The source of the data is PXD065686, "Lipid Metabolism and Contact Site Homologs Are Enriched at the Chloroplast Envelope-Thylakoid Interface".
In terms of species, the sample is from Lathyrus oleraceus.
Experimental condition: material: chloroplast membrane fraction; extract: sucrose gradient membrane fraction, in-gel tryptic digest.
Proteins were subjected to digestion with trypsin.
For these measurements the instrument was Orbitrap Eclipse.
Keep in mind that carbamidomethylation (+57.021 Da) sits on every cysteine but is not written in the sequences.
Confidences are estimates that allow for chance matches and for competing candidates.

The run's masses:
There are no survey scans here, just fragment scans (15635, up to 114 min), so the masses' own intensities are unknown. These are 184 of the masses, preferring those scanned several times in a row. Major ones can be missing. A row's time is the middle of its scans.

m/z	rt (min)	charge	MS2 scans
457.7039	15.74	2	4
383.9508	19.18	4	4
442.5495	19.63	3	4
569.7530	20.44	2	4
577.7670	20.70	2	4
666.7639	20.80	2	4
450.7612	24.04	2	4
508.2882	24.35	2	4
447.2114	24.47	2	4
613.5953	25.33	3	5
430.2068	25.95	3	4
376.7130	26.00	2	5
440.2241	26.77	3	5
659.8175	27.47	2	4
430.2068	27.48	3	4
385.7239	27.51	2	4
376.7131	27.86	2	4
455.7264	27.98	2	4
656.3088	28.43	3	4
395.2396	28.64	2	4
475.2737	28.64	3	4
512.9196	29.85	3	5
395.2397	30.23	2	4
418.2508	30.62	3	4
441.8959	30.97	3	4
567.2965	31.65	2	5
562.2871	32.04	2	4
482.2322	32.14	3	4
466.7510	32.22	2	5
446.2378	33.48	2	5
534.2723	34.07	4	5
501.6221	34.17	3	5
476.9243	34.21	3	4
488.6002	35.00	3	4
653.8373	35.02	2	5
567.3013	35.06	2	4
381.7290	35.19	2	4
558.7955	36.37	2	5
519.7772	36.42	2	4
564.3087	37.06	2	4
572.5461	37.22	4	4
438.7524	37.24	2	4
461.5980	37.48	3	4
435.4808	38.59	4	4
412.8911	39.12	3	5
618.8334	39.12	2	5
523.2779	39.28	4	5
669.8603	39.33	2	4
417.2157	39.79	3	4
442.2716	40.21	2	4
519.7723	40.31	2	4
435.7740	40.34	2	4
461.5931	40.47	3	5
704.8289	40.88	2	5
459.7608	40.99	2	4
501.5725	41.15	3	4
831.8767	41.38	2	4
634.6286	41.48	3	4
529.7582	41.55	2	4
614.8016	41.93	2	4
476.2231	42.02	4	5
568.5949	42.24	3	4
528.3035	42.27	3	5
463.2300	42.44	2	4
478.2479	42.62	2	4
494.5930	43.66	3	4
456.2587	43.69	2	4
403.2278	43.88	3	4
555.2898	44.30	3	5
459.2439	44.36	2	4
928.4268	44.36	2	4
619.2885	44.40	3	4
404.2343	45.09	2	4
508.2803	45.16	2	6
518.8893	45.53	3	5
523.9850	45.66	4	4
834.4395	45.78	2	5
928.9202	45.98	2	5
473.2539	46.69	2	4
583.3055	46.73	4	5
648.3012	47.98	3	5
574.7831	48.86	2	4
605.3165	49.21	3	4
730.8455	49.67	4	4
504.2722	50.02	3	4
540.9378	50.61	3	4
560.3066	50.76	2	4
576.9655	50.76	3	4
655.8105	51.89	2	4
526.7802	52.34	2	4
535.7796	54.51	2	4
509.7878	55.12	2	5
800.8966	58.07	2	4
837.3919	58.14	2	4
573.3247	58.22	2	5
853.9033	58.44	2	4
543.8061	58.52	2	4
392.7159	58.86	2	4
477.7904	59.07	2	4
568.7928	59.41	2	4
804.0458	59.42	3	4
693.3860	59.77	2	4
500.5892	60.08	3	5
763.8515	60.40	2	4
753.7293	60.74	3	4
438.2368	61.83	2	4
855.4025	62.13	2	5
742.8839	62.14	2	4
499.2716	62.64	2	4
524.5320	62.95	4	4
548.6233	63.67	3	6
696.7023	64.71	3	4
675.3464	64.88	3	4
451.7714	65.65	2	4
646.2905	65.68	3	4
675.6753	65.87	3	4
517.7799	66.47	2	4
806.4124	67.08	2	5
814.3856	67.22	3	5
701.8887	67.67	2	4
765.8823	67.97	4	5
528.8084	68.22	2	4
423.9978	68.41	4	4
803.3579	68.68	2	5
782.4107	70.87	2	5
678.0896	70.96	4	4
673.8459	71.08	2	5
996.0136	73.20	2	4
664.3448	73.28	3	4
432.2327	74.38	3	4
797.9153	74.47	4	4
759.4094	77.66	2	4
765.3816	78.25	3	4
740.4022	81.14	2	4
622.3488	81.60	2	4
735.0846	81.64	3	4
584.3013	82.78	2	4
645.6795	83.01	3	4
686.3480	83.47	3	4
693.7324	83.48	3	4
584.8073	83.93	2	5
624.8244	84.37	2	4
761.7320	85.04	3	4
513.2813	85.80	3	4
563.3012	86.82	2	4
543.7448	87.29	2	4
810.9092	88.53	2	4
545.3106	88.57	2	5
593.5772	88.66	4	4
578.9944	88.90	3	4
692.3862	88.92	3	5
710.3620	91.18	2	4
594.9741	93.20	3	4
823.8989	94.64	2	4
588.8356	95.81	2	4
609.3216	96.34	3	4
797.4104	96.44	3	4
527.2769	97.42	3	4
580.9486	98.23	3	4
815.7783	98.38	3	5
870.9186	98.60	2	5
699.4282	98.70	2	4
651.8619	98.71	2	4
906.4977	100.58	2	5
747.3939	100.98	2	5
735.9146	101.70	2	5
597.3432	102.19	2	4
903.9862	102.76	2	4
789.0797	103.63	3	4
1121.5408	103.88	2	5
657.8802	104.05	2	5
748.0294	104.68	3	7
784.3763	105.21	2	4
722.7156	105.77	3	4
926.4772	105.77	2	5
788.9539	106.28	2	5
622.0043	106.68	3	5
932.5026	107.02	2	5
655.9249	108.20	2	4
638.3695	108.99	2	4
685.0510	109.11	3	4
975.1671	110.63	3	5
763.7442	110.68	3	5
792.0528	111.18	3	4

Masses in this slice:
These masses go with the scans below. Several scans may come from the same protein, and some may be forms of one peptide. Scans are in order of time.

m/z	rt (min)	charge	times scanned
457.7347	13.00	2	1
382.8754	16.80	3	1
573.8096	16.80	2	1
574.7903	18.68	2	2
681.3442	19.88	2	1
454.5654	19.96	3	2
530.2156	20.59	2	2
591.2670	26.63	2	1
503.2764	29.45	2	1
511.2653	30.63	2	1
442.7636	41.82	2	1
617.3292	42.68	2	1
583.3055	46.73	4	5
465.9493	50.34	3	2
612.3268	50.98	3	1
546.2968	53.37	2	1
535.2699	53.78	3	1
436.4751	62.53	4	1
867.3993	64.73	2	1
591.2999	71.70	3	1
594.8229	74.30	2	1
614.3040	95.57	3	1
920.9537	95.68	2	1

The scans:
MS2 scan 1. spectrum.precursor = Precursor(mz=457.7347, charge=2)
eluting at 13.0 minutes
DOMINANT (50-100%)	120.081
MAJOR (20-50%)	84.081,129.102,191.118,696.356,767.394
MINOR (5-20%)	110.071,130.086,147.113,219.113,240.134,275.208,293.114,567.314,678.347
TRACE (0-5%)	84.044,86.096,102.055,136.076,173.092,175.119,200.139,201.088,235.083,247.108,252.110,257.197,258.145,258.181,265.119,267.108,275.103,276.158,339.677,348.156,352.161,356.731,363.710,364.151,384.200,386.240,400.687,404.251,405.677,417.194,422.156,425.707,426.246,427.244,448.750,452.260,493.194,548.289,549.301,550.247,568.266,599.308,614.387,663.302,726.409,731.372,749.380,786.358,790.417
Assignments: 147.11 y1 +K, 275.21 y2 +K, 404.25 y3 +E, 567.31 y4 +Y, 696.36 y5 +E, 767.39 y6 +A, 384.20 y6++, 219.11 b2 +FA, 348.16 b3 +E, 129.10 y1-H2O, 130.09 y1-NH3, 257.20 y2-H2O, 258.18 y2-NH3, 386.24 y3-H2O, 549.30 y4-H2O, 678.35 y5-H2O, 339.68 y5-H2O++, 749.38 y6-H2O, 191.12 a2, 173.09 internal AE-CO, 201.09 internal AE, 240.13 internal EK-H2O, 258.15 internal EK, 265.12 internal EY-CO, 275.10 internal EY-H2O, 293.11 internal EY, 364.15 internal AEY, 422.16 internal EYE, 493.19 internal AEYE, 550.25 internal EYEK, 84.04 immonium E-H2O, 84.08 immonium K-NH3, 102.06 immonium E, 120.08 immonium F, 136.08 immonium Y
Top hit: FAEYEKK
Chance of being right: 99%
Alternative assignments: -
Protein: transketolase (KIW84_066448, A0A9D4WI64)

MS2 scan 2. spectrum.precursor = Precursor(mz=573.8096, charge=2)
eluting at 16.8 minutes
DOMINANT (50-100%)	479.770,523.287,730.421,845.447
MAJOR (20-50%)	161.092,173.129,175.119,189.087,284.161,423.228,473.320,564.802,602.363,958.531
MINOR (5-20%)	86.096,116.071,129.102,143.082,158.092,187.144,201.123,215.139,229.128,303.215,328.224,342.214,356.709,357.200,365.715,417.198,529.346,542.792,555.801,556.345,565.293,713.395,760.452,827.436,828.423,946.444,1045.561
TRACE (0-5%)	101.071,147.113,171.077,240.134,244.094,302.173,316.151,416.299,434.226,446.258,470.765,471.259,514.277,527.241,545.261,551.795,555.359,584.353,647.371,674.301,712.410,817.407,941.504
Assignments: 175.12 y1 +R, 303.22 y2 +K, 416.30 y3 +I, 473.32 y4 +G, 602.36 y5 +E, 730.42 y6 +Q, 365.72 y6++, 845.45 y7 +D, 423.23 y7++, 958.53 y8 +L, 479.77 y8++, 1045.56 y9 +S, 523.29 y9++, 189.09 b2 +TS, 302.17 b3 +L, 417.20 b4 +D, 545.26 b5 +Q, 674.30 b6 +E, 158.09 y1-NH3, 584.35 y5-H2O, 712.41 y6-H2O, 713.40 y6-NH3, 356.71 y6-H2O++, 357.20 y6-NH3++, 827.44 y7-H2O, 828.42 y7-NH3, 941.50 y8-NH3, 470.77 y8-H2O++, 471.26 y8-NH3++, 514.28 y9-H2O++, 171.08 b2-H2O, 284.16 b3-H2O, 161.09 a2, 564.80 precursor-H2O++, 565.29 precursor-NH3++, 173.13 internal SL-CO, 201.12 internal SL, 244.09 internal DQ, 316.15 internal SLD, 86.10 immonium L/I, 101.07 immonium Q
Top hit: TSLDQEGIKR
Chance of being right: 99%
Alternative assignments: -
Protein: S1 motif domain-containing protein (KIW84_052914, A0A9D4WRB1)

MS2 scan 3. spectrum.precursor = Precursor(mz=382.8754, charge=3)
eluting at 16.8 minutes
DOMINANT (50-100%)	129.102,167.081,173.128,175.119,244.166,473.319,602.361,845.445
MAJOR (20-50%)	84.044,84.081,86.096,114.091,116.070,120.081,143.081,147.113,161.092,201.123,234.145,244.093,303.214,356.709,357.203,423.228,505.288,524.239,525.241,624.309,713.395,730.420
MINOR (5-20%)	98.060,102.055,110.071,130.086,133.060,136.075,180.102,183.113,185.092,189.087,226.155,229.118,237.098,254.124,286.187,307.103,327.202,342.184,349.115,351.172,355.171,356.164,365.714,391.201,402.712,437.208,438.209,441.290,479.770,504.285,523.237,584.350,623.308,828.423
Same neutral mass as scan 2, at another charge and at about the same time. Shared peaks include scan 2's y2, y4, y5, y6, y6++, y7, y7++ and y8++.
Assignments: 175.12 y1 +R, 303.21 y2 +K, 473.32 y4 +GI, 602.36 y5 +E, 730.42 y6 +Q, 365.71 y6++, 845.45 y7 +D, 423.23 y7++, 479.77 y8++ +L, 189.09 b2 +TS, 286.19 y2-NH3, 584.35 y5-H2O, 713.40 y6-NH3, 356.71 y6-H2O++, 357.20 y6-NH3++, 828.42 y7-NH3, 161.09 a2, 84.04 immonium E-H2O, 84.08 immonium K-NH3, 86.10 immonium L/I, 102.06 immonium E
Top hit: TSLDQEGIKR
Chance of being right: 99%
Alternative assignments: -
Protein: S1 motif domain-containing protein (KIW84_052914, A0A9D4WRB1)

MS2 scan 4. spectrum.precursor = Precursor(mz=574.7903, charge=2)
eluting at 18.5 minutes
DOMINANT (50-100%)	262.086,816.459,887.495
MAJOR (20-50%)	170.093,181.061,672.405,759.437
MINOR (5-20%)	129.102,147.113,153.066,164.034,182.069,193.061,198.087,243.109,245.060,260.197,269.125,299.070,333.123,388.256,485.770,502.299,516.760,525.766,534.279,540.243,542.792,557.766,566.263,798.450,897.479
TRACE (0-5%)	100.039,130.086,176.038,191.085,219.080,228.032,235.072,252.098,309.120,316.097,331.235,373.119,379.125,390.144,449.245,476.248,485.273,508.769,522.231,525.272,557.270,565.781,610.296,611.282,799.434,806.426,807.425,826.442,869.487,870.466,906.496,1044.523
Assignments: 147.11 y1 +K, 260.20 y2 +L, 331.24 y3 +A, 388.26 y4 +G, 502.30 y5 +N, 672.41 y7 +VA, 759.44 y8 +S, 816.46 y9 +G, 887.50 y10 +A, 262.09 b2 +NM[Oxidation], 333.12 b3 +A, 390.14 b4 +G, 129.10 y1-H2O, 130.09 y1-NH3, 485.27 y5-NH3, 798.45 y9-H2O, 799.43 y9-NH3, 869.49 y10-H2O, 870.47 y10-NH3, 508.77 y11-H2O++, 198.09 b2-CH4SO, 245.06 b2-NH3, 269.13 b3-CH4SO, 316.10 b3-NH3, 373.12 b4-NH3, 542.79 precursor-CH4SO++, 565.78 precursor-H2O++, 191.09 internal M[Oxidation]A-CO, 219.08 internal M[Oxidation]A, 243.11 internal ANG
Top hit: NM[Oxidation]AGSVANGALK
Chance of being right: 99%
Alternative assignments: -
Protein: DnaJ homologue (P92424)

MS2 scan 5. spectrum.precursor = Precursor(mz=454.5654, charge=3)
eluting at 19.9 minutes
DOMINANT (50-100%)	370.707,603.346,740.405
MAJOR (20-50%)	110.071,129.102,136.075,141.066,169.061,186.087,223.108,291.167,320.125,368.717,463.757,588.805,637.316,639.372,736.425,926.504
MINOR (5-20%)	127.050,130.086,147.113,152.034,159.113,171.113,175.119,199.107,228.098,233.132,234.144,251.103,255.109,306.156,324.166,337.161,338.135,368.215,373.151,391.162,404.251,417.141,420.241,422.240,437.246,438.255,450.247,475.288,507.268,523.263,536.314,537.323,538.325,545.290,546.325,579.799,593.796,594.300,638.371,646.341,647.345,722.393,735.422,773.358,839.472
Assignments: 147.11 y1 +K, 234.14 y2 +S, 291.17 y3 +G, 404.25 y4 +L, 475.29 y5 +A, 546.33 y6 +A, 603.35 y7 +G, 740.41 y8 +H, 370.71 y8++, 839.47 y9 +V, 420.24 y9++, 926.50 y10 +S, 463.76 y10++, 545.29 y11++ +Y, 588.81 y12++ +S, 186.09 b2 +AN, 129.10 y1-H2O, 130.09 y1-NH3, 722.39 y8-H2O, 579.80 y12-H2O++, 637.32 y13-NH3++, 169.06 b2-NH3, 255.11 b3-H2O, 171.11 internal LG, 223.11 internal SY-CO, 251.10 internal SY, 306.16 internal SVH-H2O, 320.13 internal SYS-H2O, 324.17 internal SVH, 337.16 internal HGAA, 338.14 internal SYS, 110.07 immonium H, 136.08 immonium Y
Top hit: ANSYSVHGAALGSK
Chance of being right: 99%
Alternative assignments: -
Protein: transketolase (KIW84_066448, A0A9D4WI64)

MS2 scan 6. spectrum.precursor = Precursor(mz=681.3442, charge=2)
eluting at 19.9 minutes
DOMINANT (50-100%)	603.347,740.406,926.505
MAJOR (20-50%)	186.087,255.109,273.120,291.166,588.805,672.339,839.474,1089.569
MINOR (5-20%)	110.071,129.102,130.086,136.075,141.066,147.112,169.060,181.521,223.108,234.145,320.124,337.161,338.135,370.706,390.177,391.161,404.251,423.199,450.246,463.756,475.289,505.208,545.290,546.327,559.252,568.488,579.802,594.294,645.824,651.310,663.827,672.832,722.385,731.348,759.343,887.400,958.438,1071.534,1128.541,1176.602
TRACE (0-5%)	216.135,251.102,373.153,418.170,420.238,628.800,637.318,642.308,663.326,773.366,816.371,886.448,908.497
The same neutral mass as scan 5, at another charge and at about the same time. Recurring here: scan 5's y8, y8++, y9, y9++, y10, y10++, y11++ and y12++.
Assignments: 147.11 y1 +K, 234.15 y2 +S, 291.17 y3 +G, 404.25 y4 +L, 475.29 y5 +A, 546.33 y6 +A, 603.35 y7 +G, 740.41 y8 +H, 370.71 y8++, 839.47 y9 +V, 420.24 y9++, 926.51 y10 +S, 463.76 y10++, 1089.57 y11 +Y, 545.29 y11++, 1176.60 y12 +S, 588.81 y12++, 645.82 y13++ +N, 186.09 b2 +AN, 273.12 b3 +S, 759.34 b7, 816.37 b8 +G, 887.40 b9 +A, 958.44 b10 +A, 1128.54 b12 +LG, 129.10 y1-H2O, 130.09 y1-NH3, 216.14 y2-H2O, 908.50 y10-H2O, 579.80 y12-H2O++, 637.32 y13-NH3++, 169.06 b2-NH3, 255.11 b3-H2O, 418.17 b4-H2O, 505.21 b5-H2O, 731.35 a7, 672.34 precursor-H2O++, 672.83 precursor-NH3++, 223.11 internal SY-CO, 251.10 internal SY, 320.12 internal SYS-H2O, 337.16 internal HGAA, 338.14 internal SYS, 110.07 immonium H, 136.08 immonium Y
Top hit: ANSYSVHGAALGSK
Chance of being right: 99%
Alternative assignments: -
Protein: transketolase (KIW84_066448, A0A9D4WI64)

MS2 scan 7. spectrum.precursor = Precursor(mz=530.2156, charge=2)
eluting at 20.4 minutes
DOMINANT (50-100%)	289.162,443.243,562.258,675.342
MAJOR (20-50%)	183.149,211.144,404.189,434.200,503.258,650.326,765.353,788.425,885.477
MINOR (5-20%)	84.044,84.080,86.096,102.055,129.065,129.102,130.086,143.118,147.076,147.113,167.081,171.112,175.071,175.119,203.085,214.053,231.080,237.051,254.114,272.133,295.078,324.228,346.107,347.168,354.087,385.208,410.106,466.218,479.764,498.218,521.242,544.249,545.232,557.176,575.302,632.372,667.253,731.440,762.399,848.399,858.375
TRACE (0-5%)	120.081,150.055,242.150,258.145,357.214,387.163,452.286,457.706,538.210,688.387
Assignments: none made
Top hit: none found

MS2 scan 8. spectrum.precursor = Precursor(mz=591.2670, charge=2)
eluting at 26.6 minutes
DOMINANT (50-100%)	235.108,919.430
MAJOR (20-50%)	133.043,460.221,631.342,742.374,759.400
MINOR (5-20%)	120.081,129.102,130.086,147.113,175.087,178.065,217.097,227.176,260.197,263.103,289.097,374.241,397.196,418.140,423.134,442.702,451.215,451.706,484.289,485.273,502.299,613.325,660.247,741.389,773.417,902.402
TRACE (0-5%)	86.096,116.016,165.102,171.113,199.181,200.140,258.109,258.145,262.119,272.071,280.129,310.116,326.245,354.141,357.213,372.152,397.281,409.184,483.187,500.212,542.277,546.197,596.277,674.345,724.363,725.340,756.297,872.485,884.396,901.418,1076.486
Assignments: 147.11 y1 +K, 260.20 y2 +I, 374.24 y3 +N, 502.30 y4 +Q, 631.34 y5 +E, 759.40 y6 +Q, 919.43 y7 +C, 460.22 y7++, 263.10 b2 +DF, 423.13 b3 +C, 129.10 y1-H2O, 130.09 y1-NH3, 357.21 y3-NH3, 484.29 y4-H2O, 485.27 y4-NH3, 613.33 y5-H2O, 741.39 y6-H2O, 742.37 y6-NH3, 901.42 y7-H2O, 902.40 y7-NH3, 451.22 y7-H2O++, 451.71 y7-NH3++, 235.11 a2, 258.11 internal QE, 289.10 internal CQ, 354.14 internal EQN-H2O, 372.15 internal EQN, 418.14 internal CQE, 500.21 internal QEQN, 546.20 internal CQEQ, 86.10 immonium L/I, 120.08 immonium F, 133.04 immonium C(cam)
Top hit: DFCQEQNIK
Chance of being right: 99%
Alternative assignments: -
Protein: 3-isopropylmalate dehydratase large subunit (KIW84_063459, A0A9D4W7R0)

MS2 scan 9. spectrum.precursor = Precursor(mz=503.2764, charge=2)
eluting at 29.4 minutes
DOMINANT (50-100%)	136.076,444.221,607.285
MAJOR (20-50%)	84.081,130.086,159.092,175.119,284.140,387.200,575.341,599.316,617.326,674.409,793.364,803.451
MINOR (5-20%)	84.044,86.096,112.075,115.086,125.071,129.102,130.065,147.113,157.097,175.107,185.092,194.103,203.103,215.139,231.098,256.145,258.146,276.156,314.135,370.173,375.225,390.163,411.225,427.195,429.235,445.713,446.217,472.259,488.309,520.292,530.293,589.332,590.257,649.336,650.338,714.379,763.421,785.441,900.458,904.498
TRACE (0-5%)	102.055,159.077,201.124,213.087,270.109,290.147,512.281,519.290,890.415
Assignments: 147.11 y1 +K, 276.16 y2 +E, 375.23 y3 +V, 488.31 y4 +L, 575.34 y5 +S, 674.41 y6 +V, 803.45 y7 +E, 904.50 y8 +T, 203.10 b2 +TT, 129.10 y1-H2O, 130.09 y1-NH3, 258.15 y2-H2O, 785.44 y7-H2O, 185.09 b2-H2O, 314.14 b3-H2O, 175.11 a2, 429.24 internal EVSL, 84.04 immonium E-H2O, 84.08 immonium K-NH3, 86.10 immonium L/I, 102.06 immonium E
Top hit: TTEVSLVEK
Chance of being right: 99%
Alternative assignments: -
Protein: transketolase (KIW84_066448, A0A9D4WI64)
Apparently also in the isolation window: KVASSGSPWYGPDR [z=3] - 175.12 y1, 290.15 y2, 387.20 y3, 444.22 y4, 530.29 b6, 607.29 y5, 617.33 b7, 714.38 b8, 793.36 y6, 890.42 y7, 900.46 b9

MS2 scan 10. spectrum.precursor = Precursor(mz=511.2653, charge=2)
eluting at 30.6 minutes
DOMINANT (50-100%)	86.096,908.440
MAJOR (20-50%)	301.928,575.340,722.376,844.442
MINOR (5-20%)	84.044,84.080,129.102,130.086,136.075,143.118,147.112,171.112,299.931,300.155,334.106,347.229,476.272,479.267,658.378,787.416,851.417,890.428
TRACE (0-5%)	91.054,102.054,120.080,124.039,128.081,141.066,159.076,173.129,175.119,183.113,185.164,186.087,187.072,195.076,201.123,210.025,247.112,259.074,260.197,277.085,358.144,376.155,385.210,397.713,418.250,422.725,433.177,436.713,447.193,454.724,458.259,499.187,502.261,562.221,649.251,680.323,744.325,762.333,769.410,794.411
Assignments: 147.11 y1 +K, 260.20 y2 +I, 347.23 y3 +S, 476.27 y4 +E, 575.34 y5 +V, 722.38 y6 +M[Oxidation], 851.42 y7 +E, 908.44 y8 +G, 454.72 y8++, 171.11 b2 +IG, 300.16 b3 +E, 447.19 b4 +M[Oxidation], 762.33 b7 +VES, 129.10 y1-H2O, 130.09 y1-NH3, 458.26 y4-H2O, 658.38 y6-CH4SO, 787.42 y7-CH4SO, 844.44 y8-CH4SO, 890.43 y8-H2O, 422.73 y8-CH4SO++, 744.33 b7-H2O, 143.12 a2, 479.27 precursor-CH4SO++, 502.26 precursor-H2O++, 159.08 internal GE-CO, 173.13 internal SI-CO, 183.11 internal SI-H2O, 187.07 internal GE, 201.12 internal SI, 247.11 internal M[Oxidation]V, 259.07 internal EM[Oxidation]-H2O, 277.09 internal EM[Oxidation], 334.11 internal GEM[Oxidation], 358.14 internal EM[Oxidation]V-H2O, 376.16 internal EM[Oxidation]V, 433.18 internal GEM[Oxidation]V, 84.04 immonium E-H2O, 84.08 immonium K-NH3, 86.10 immonium L/I, 102.05 immonium E
Top hit: IGEM[Oxidation]VESIK
Chance of being right: 99%
Alternative assignments: -
Protein: NAD(P)H-quinone oxidoreductase subunit H, chloroplastic (ndhH, A0A0F6NFX6)

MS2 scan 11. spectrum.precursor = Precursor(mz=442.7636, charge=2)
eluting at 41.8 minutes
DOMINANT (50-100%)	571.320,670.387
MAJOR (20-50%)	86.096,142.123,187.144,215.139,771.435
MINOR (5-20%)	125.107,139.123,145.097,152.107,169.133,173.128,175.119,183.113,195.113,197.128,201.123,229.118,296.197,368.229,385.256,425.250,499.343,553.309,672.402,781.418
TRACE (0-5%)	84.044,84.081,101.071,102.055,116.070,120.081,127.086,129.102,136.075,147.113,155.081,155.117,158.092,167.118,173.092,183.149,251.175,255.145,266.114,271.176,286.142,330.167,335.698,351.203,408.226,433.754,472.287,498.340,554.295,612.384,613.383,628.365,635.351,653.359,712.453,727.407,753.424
Assignments: 175.12 y1 +R, 385.26 y3 +PL, 571.32 y5 +EG, 670.39 y6 +V, 335.70 y6++, 771.44 y7 +T, 215.14 b2 +LT, 158.09 y1-NH3, 271.18 y2-NH3, 368.23 y3-NH3, 425.25 y4-NH3, 553.31 y5-H2O, 554.30 y5-NH3, 653.36 y6-NH3, 753.42 y7-H2O, 197.13 b2-H2O, 296.20 b3-H2O, 187.14 a2, 433.75 precursor-H2O++, 127.09 internal GP-CO, 155.08 internal GP, 173.13 internal TV-CO, 183.11 internal TV-H2O, 201.12 internal TV, 229.12 internal VE, 330.17 internal TVE, 84.04 immonium E-H2O, 86.10 immonium L/I, 102.06 immonium E
Top hit: LTVEGPLR
Chance of being right: 99%
Alternative assignments: -
Protein: Plastid-lipid-associated protein 13 (KIW84_062793, A0A9D4W5Y0)

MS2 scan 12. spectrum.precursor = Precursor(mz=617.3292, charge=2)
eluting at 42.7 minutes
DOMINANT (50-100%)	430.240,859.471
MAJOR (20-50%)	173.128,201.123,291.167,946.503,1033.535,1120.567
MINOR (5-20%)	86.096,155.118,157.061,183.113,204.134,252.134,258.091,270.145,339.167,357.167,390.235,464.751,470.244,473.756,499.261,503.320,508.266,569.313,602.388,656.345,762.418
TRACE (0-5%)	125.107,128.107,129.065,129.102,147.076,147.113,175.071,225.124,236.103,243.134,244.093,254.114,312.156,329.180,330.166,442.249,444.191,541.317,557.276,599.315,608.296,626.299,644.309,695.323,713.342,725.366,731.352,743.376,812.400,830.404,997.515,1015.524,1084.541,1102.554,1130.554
Assignments: 147.11 y1 +K, 204.13 y2 +G, 291.17 y3 +S, 390.24 y4 +V, 503.32 y5 +L, 602.39 y6 +V, 762.42 y7 +C, 859.47 y8 +P, 430.24 y8++, 946.50 y9 +S, 473.76 y9++, 1033.54 y10 +S, 1120.57 y11 +S, 201.12 b2 +LS, 129.10 y1-H2O, 464.75 y9-H2O++, 1015.52 y10-H2O, 508.27 y10-H2O++, 1102.55 y11-H2O, 183.11 b2-H2O, 270.15 b3-H2O, 173.13 a2, 147.08 internal SS-CO, 157.06 internal SS-H2O, 175.07 internal SS, 258.09 internal PC, 444.19 internal SPCV, 470.24 internal PCVL, 569.31 internal PCVLV, 656.35 internal PCVLVS, 86.10 immonium L/I
Top hit: LSSSPCVLVSGK
Chance of being right: 99%
Alternative assignments: -
Protein: Histidine kinase/HSP90-like ATPase domain-containing protein (KIW84_022757, A0A9D4YFN9)

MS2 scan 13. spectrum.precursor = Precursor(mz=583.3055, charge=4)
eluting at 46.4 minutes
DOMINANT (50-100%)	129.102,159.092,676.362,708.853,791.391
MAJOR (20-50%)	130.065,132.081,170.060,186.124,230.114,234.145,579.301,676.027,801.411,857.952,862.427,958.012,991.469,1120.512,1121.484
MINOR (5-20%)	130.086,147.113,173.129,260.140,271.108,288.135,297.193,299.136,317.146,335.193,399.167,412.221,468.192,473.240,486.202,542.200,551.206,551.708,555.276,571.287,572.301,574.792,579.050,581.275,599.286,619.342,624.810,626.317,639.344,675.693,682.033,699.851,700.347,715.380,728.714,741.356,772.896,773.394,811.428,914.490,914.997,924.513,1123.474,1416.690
Assignments: none made
Top hit: unassigned

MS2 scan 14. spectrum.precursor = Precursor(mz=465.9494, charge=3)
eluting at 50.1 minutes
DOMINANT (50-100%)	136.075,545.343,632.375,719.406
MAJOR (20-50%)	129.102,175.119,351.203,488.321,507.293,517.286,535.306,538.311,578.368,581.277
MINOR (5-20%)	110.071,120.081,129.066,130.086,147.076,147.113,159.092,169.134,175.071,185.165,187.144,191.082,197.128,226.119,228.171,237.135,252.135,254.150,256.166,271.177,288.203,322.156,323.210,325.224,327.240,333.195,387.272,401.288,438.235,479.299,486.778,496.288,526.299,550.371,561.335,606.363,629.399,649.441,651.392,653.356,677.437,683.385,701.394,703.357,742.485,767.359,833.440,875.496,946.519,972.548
Assignments: 175.12 y1 +R, 288.20 y2 +L, 401.29 y3 +I, 488.32 y4 +S, 545.34 y5 +G, 632.38 y6 +S, 719.41 y7 +S, 875.50 y9 +GV, 972.55 y10 +P, 486.78 y10++, 535.31 y11++ +P, 228.17 b2 +VK, 327.24 b3 +V, 578.37 b6 +PPG, 677.44 b7 +V, 271.18 y2-NH3, 701.39 y7-H2O, 351.20 y7-H2O++, 526.30 y11-H2O++, 561.34 b6-NH3, 550.37 a6, 649.44 a7, 147.08 internal SS-CO, 169.13 internal VP-CO, 175.07 internal SS, 197.13 internal VP, 252.14 internal PPG, 254.15 internal PGV, 325.22 internal KVP, 438.24 internal PPGVS
Top hit: VKVPPGVSSGSILR
Chance of being right: 99%
Alternative assignments: -
Protein: DnaJ homologue (P92424)

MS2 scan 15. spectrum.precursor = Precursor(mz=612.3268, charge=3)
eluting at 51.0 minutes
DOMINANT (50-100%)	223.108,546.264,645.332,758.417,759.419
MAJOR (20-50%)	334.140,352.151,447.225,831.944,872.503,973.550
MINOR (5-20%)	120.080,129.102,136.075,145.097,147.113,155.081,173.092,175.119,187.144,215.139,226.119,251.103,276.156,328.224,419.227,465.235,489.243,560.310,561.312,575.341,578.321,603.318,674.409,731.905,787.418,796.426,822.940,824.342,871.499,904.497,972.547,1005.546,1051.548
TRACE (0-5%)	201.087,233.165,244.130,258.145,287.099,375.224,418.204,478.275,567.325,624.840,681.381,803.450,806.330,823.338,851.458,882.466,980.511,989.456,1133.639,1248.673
Against scan 9, the neutral mass is about 829.42 Da heavier. Recurring here: scan 9's y1, y2, y3, y5, y6, y7 and y8.
Assignments: 147.11 y1 +K, 276.16 y2 +E, 375.22 y3 +V, 575.34 y5 +SL, 674.41 y6 +V, 803.45 y7 +E, 904.50 y8 +T, 1005.55 y9 +T, 1133.64 y10 +K, 567.33 y10++, 1248.67 y11 +D, 624.84 y11++, 681.38 y12++ +L, 731.91 y13++ +T, 796.43 y14++ +E, 831.94 y15++ +A, 882.47 y16++ +T, 173.09 b2 +AT, 244.13 b3 +A, 129.10 y1-H2O, 258.15 y2-H2O, 787.42 y14-H2O++, 822.94 y15-H2O++, 155.08 b2-H2O, 226.12 b3-H2O, 145.10 a2
Top hit: ATAETLDKTTEVSLVEK
Chance of being right: 99%
Alternative assignments: -
Protein: transketolase (KIW84_066448, A0A9D4WI64)
Apparently also in the isolation window: SYTLIVGANER [z=2] - 175.12 y1, 251.10 b2, 352.15 b3, 418.20 y3, 465.24 b4, 489.24 y4, 546.26 y5, 578.32 b5, 645.33 y6, 758.42 y7, 871.50 y8, 972.55 y9

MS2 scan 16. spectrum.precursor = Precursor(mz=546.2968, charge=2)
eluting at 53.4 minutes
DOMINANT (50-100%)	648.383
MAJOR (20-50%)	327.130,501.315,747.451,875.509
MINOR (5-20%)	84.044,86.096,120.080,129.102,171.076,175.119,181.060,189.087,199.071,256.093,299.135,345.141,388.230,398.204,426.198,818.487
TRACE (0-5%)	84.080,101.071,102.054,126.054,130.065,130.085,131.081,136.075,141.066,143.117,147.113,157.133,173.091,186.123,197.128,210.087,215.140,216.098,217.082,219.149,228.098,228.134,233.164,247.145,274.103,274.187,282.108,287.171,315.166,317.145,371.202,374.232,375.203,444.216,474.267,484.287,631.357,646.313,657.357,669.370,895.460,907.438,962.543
Assignments: 175.12 y1 +R, 274.19 y2 +V, 388.23 y3 +N, 501.32 y4 +I, 648.38 y5 +F, 747.45 y6 +V, 374.23 y6++, 818.49 y7 +A, 875.51 y8 +G, 962.54 y9 +S, 217.08 b2 +ES, 274.10 b3 +G, 345.14 b4 +A, 371.20 y3-NH3, 484.29 y4-NH3, 631.36 y5-NH3, 199.07 b2-H2O, 256.09 b3-H2O, 327.13 b4-H2O, 426.20 b5-H2O, 102.05 a1, 189.09 a2, 317.15 a4, 216.10 internal SGA, 219.15 internal VF-CO, 228.13 internal IN, 247.15 internal VF, 315.17 internal SGAV, 375.20 internal FIN, 84.04 immonium E-H2O, 86.10 immonium L/I, 120.08 immonium F
Top hit: ESGAVFINVR
Chance of being right: 99%
Alternative assignments: -
Protein: AAA+ ATPase domain-containing protein (KIW84_052307, A0A9D4WPM2)

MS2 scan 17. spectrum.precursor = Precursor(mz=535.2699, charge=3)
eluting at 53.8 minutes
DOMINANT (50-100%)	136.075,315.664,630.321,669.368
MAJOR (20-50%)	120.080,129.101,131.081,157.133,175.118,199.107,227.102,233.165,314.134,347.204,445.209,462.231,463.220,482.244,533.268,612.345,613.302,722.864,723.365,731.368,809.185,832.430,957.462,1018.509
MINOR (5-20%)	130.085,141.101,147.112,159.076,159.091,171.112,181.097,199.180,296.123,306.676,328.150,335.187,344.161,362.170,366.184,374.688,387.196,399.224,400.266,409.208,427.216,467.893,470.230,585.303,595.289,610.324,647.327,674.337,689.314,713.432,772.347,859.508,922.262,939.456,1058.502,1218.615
Assignments: 175.12 y1 +R, 347.20 y3 +AT, 462.23 y4 +D, 533.27 y5 +A, 630.32 y6 +P, 315.66 y6++, 731.37 y7 +T, 366.18 y7++, 957.46 y9 +PE, 1058.50 y10 +T, 939.46 y9-H2O, 470.23 y9-H2O++, 157.13 a2, 328.15 internal TPE, 344.16 internal PTY-H2O, 362.17 internal PTY, 463.22 internal PTYT, 689.31 internal PTYTPE, 136.08 immonium Y
Top hit: ALPTYTPETPADATR
Chance of being right: 99%
Alternative assignments: -
Protein: transketolase (KIW84_066448, A0A9D4WI64)
Apparently also in the isolation window: SAPESIWYGPDRPK [z=3] - 147.11 y1, 159.08 b2, 400.27 y3, 612.35 y5, 669.37 y6, 832.43 y7, 1018.51 y8

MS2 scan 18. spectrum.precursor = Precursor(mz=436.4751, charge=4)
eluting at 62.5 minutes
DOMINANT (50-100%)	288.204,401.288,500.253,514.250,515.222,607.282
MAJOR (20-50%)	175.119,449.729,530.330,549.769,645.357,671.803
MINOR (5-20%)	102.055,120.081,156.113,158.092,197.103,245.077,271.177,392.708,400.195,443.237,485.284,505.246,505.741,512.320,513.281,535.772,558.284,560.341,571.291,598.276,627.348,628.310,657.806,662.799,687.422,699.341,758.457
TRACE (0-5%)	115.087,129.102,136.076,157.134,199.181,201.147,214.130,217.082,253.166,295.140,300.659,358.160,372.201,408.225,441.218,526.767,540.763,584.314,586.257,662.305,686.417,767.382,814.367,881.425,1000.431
Assignments: 175.12 y1 +R, 288.20 y2 +L, 401.29 y3 +L, 201.15 y3++, 530.33 y4 +E, 645.36 y5 +D, 214.13 b2 +GR, 400.20 b4 +AD, 515.22 b5 +D, 628.31 b6 +I, 392.71 b7++ +R, 449.73 b8++ +N, 514.25 b9++ +E, 549.77 b10++ +A, 607.28 b11++ +D, 671.80 b12++ +E, 158.09 y1-NH3, 271.18 y2-NH3, 512.32 y4-H2O, 627.35 y5-H2O, 197.10 b2-NH3, 767.38 b7-NH3, 881.43 b8-NH3, 441.22 b8-NH3++, 505.25 b9-H2O++, 505.74 b9-NH3++, 540.76 b10-H2O++, 598.28 b11-H2O++, 662.80 b12-H2O++, 372.20 a4, 217.08 internal DE-CO, 245.08 internal DE, 358.16 internal DEL, 513.28 internal IRNE, 102.06 immonium E
Top hit: GRADDIRNEADELLR
Chance of being right: 99%
Alternative assignments: -
Protein: ATP-dependent Clp protease proteolytic subunit (KIW84_042131, A0A9D4XC21)

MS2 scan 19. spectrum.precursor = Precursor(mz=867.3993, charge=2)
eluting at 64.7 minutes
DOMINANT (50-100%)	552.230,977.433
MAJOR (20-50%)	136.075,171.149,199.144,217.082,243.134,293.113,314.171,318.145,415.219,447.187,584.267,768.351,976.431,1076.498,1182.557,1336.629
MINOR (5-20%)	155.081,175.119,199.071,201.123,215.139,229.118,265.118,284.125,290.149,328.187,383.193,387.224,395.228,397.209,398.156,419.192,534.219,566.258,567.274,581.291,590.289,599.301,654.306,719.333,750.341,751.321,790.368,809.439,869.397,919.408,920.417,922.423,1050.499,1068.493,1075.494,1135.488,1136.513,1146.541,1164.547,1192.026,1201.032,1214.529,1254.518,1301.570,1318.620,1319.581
Assignments: 398.16 y3 +YES, 552.23 y5 +PG, 1135.49 y11, 1319.58 y13 +PS, 243.13 b2 +IE, 314.17 b3 +A, 415.22 b4 +T, 599.30 b6 +PS, 809.44 b8 +PL, 1182.56 b12, 1336.63 b14 +PG, 217.08 y2-H2O, 534.22 y5-H2O, 1301.57 y13-H2O, 397.21 b4-H2O, 581.29 b6-H2O, 1164.55 b12-H2O, 1318.62 b14-H2O, 215.14 a2, 387.22 a4, 155.08 internal PG, 265.12 internal YE-CO, 293.11 internal YE, 318.15 internal PGY, 383.19 internal TPSP, 395.23 internal PSPL, 447.19 internal PGYE, 567.27 internal PSPLGD, 584.27 internal PLGDSN, 136.08 immonium Y
Top hit: IEATPSPLGDSNPGYES
Chance of being right: 90%
Alternative assignments: -
Protein: Plastid-lipid-associated protein 13 (KIW84_062793, A0A9D4W5Y0)

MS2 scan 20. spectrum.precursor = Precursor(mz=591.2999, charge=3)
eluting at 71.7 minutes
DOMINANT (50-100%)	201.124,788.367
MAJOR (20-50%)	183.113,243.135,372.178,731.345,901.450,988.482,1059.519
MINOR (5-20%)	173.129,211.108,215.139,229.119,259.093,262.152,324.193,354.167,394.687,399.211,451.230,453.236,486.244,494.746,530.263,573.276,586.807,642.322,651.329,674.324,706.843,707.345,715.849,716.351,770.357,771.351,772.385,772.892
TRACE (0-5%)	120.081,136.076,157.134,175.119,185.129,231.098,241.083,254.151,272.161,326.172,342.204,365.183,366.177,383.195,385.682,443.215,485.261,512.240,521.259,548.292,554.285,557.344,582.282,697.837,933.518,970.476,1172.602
Assignments: 175.12 y1 +R, 262.15 y2 +S, 399.21 y3 +H, 486.24 y4 +S, 573.28 y5 +S, 674.32 y6 +T, 731.35 y7 +G, 366.18 y7++, 788.37 y8 +G, 394.69 y8++, 901.45 y9 +L, 451.23 y9++, 988.48 y10 +S, 494.75 y10++, 1059.52 y11 +A, 530.26 y11++, 1172.60 y12 +L, 586.81 y12++, 651.33 y13++ +E, 715.85 y14++ +E, 772.39 y15++ +L, 229.12 b2 +EV, 342.20 b3 +L, 770.36 y8-H2O, 385.68 y8-H2O++, 970.48 y10-H2O, 521.26 y11-H2O++, 642.32 y13-H2O++, 706.84 y14-H2O++, 211.11 b2-H2O, 324.19 b3-H2O, 453.24 b4-H2O, 582.28 b5-H2O, 201.12 a2, 157.13 internal LA-CO, 185.13 internal LA, 215.14 internal LE-CO, 231.10 internal EE-CO, 241.08 internal EE-H2O, 243.14 internal LE, 254.15 internal LAS-H2O, 259.09 internal EE, 272.16 internal LAS, 354.17 internal LEE-H2O, 372.18 internal LEE, 443.22 internal EELA, 485.26 internal LEEL, 707.35 y14-H2O++ M+1, 716.35 y14++ M+1, 772.89 y15++ M+1
Top hit: EVLEELASLGGTSSHSR
Chance of being right: 99%
Alternative assignments: -
Protein: DnaJ homologue (P92424)

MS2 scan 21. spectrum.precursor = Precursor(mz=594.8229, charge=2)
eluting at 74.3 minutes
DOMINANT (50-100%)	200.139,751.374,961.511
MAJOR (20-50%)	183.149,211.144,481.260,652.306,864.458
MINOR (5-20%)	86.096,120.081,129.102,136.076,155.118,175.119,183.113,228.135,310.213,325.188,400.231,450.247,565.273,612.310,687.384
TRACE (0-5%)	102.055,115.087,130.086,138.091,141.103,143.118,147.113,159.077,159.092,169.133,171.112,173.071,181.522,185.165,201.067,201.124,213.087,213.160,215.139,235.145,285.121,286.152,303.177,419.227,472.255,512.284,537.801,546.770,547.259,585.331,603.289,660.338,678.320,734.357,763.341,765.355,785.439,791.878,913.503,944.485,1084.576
Assignments: 175.12 y1 +R, 303.18 y2 +Q, 450.25 y3 +F, 565.27 y4 +D, 652.31 y5 +S, 751.37 y6 +V, 864.46 y7 +L, 961.51 y8 +P, 481.26 y8++, 537.80 y9++ +L, 228.14 b2 +NL, 325.19 b3 +P, 286.15 y2-NH3, 547.26 y4-H2O, 944.49 y8-NH3, 472.26 y8-H2O++, 200.14 a2, 183.15 internal LP-CO, 185.17 internal LV-CO, 211.14 internal LP, 213.16 internal LV, 310.21 internal PLV, 86.10 immonium L/I, 120.08 immonium F
Top hit: NLPLVSDFQR
Chance of being right: 99%
Alternative assignments: -
Protein: Cadmium-induced protein AS8 (KIW84_043287, A0A9D5ATT0)

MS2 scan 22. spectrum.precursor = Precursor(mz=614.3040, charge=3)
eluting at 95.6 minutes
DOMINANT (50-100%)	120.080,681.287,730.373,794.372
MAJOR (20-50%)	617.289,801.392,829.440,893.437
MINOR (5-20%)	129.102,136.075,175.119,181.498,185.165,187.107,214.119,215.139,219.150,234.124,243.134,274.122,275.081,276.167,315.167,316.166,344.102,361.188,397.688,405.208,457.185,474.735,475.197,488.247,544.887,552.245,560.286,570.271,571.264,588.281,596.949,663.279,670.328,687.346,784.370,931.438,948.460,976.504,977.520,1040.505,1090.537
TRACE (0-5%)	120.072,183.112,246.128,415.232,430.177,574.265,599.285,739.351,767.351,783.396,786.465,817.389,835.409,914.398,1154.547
Assignments: 175.12 y1 +R, 276.17 y2 +T, 405.21 y3 +E, 552.25 y4 +M[Oxidation], 681.29 y5 +E, 794.37 y6 +L, 397.69 y6++, 893.44 y7 +V, 1040.51 y8 +F, 1154.55 y9 +N, 274.12 b2 +LC, 475.20 b4 +NS, 588.28 b5 +L, 687.35 b6 +V, 801.39 b7 +N, 948.46 b8 +F, 488.25 y4-CH4SO, 617.29 y5-CH4SO, 663.28 y5-H2O, 730.37 y6-CH4SO, 829.44 y7-CH4SO, 976.50 y8-CH4SO, 457.19 b4-H2O, 570.27 b5-H2O, 670.33 b6-NH3, 784.37 b7-NH3, 931.44 b8-NH3, 246.13 a2, 560.29 a5, 214.12 internal VN, 215.14 internal LE-CO, 243.13 internal LE, 275.08 internal CN, 315.17 internal NSL, 361.19 internal VNF, 120.08 immonium F
Top hit: LCNSLVNFVLEM[Oxidation]ETR
Chance of being right: 99%
Alternative assignments: -
Protein: Thioredoxin domain-containing protein (KIW84_063695, A0A9D4W8A5)

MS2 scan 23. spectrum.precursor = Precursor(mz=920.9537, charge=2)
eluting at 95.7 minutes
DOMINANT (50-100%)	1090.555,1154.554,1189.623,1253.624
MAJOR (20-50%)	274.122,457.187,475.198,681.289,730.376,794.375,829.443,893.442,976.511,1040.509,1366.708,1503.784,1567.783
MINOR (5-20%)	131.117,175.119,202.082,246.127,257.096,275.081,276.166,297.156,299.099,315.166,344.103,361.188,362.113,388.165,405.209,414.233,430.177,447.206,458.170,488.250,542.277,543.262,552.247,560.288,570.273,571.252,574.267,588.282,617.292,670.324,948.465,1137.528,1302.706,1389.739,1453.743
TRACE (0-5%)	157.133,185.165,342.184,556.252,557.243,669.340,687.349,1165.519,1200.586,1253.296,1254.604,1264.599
The same neutral mass as scan 22, at another charge and at about the same time. Shared peaks include scan 22's y2, y3, y4, y5, y6, y7, y8 and y9.
Assignments: 175.12 y1 +R, 276.17 y2 +T, 405.21 y3 +E, 552.25 y4 +M[Oxidation], 681.29 y5 +E, 794.38 y6 +L, 893.44 y7 +V, 1040.51 y8 +F, 1154.55 y9 +N, 1253.62 y10 +V, 1366.71 y11 +L, 1453.74 y12 +S, 1567.78 y13 +N, 274.12 b2 +LC, 388.17 b3 +N, 475.20 b4 +S, 588.28 b5 +L, 687.35 b6 +V, 948.47 b8 +NF, 488.25 y4-CH4SO, 617.29 y5-CH4SO, 730.38 y6-CH4SO, 829.44 y7-CH4SO, 976.51 y8-CH4SO, 1090.56 y9-CH4SO, 1137.53 y9-NH3, 1189.62 y10-CH4SO, 1302.71 y11-CH4SO, 1389.74 y12-CH4SO, 1503.78 y13-CH4SO, 457.19 b4-H2O, 458.17 b4-NH3, 570.27 b5-H2O, 571.25 b5-NH3, 669.34 b6-H2O, 670.32 b6-NH3, 246.13 a2, 447.21 a4, 560.29 a5, 202.08 internal NS, 275.08 internal CN, 297.16 internal NSL-H2O, 315.17 internal NSL, 344.10 internal CNS-H2O, 361.19 internal VNF, 362.11 internal CNS, 414.23 internal NSLV
Top hit: LCNSLVNFVLEM[Oxidation]ETR
Chance of being right: 99%
Alternative assignments: -
Protein: Thioredoxin domain-containing protein (KIW84_063695, A0A9D4W8A5)

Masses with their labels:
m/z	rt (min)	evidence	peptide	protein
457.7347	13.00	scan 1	FAEYEKK	transketolase (A0A9D4WI64)
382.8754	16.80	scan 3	TSLDQEGIKR	S1 motif domain-containing protein (A0A9D4WRB1)
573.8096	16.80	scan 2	TSLDQEGIKR	S1 motif domain-containing protein (A0A9D4WRB1)
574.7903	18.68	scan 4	NM[Oxidation]AGSVANGALK	DnaJ homologue (P92424)
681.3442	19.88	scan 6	ANSYSVHGAALGSK	transketolase (A0A9D4WI64)
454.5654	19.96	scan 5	ANSYSVHGAALGSK	transketolase (A0A9D4WI64)
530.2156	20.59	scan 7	not assigned	-
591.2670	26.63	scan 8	DFCQEQNIK	3-isopropylmalate dehydratase large subunit (A0A9D4W7R0)
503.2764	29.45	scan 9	TTEVSLVEK	transketolase (A0A9D4WI64)
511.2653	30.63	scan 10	IGEM[Oxidation]VESIK	ndhH
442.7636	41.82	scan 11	LTVEGPLR	Plastid-lipid-associated protein 13 (A0A9D4W5Y0)
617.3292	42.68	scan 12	LSSSPCVLVSGK	Histidine kinase/HSP90-like ATPase domain-containing protein (A0A9D4YFN9)
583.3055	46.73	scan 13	not assigned	-
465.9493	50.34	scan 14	VKVPPGVSSGSILR	DnaJ homologue (P92424)
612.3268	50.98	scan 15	ATAETLDKTTEVSLVEK	transketolase (A0A9D4WI64)
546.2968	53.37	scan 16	ESGAVFINVR	AAA+ ATPase domain-containing protein (A0A9D4WPM2)
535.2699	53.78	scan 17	ALPTYTPETPADATR	transketolase (A0A9D4WI64)
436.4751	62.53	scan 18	GRADDIRNEADELLR	ATP-dependent Clp protease proteolytic subunit (A0A9D4XC21)
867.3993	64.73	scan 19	IEATPSPLGDSNPGYES	Plastid-lipid-associated protein 13 (A0A9D4W5Y0)
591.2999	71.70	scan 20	EVLEELASLGGTSSHSR	DnaJ homologue (P92424)
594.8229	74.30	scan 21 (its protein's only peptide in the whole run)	NLPLVSDFQR	Cadmium-induced protein AS8 (A0A9D5ATT0) (rests on one peptide)
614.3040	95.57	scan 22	LCNSLVNFVLEM[Oxidation]ETR	Thioredoxin domain-containing protein (A0A9D4W8A5)
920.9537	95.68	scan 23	LCNSLVNFVLEM[Oxidation]ETR	Thioredoxin domain-containing protein (A0A9D4W8A5)

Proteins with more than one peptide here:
- Scans 1, 5, 6, 9, 15 and 17: 5 peptides of transketolase (KIW84_066448, A0A9D4WI64). These scans cover residues 62-78, 329-342, 386-392 and 415-429 of its 739 residues.
- Scans 4, 14 and 20: 3 peptides of DnaJ homologue (P92424). These scans cover residues 292-305, 418-434 and 481-492 of its 498 residues.
- Scans 11 and 19: 2 peptides of Plastid-lipid-associated protein 13 (KIW84_062793, A0A9D4W5Y0). These scans cover residues 189-196 and 283-299 of its 299 residues.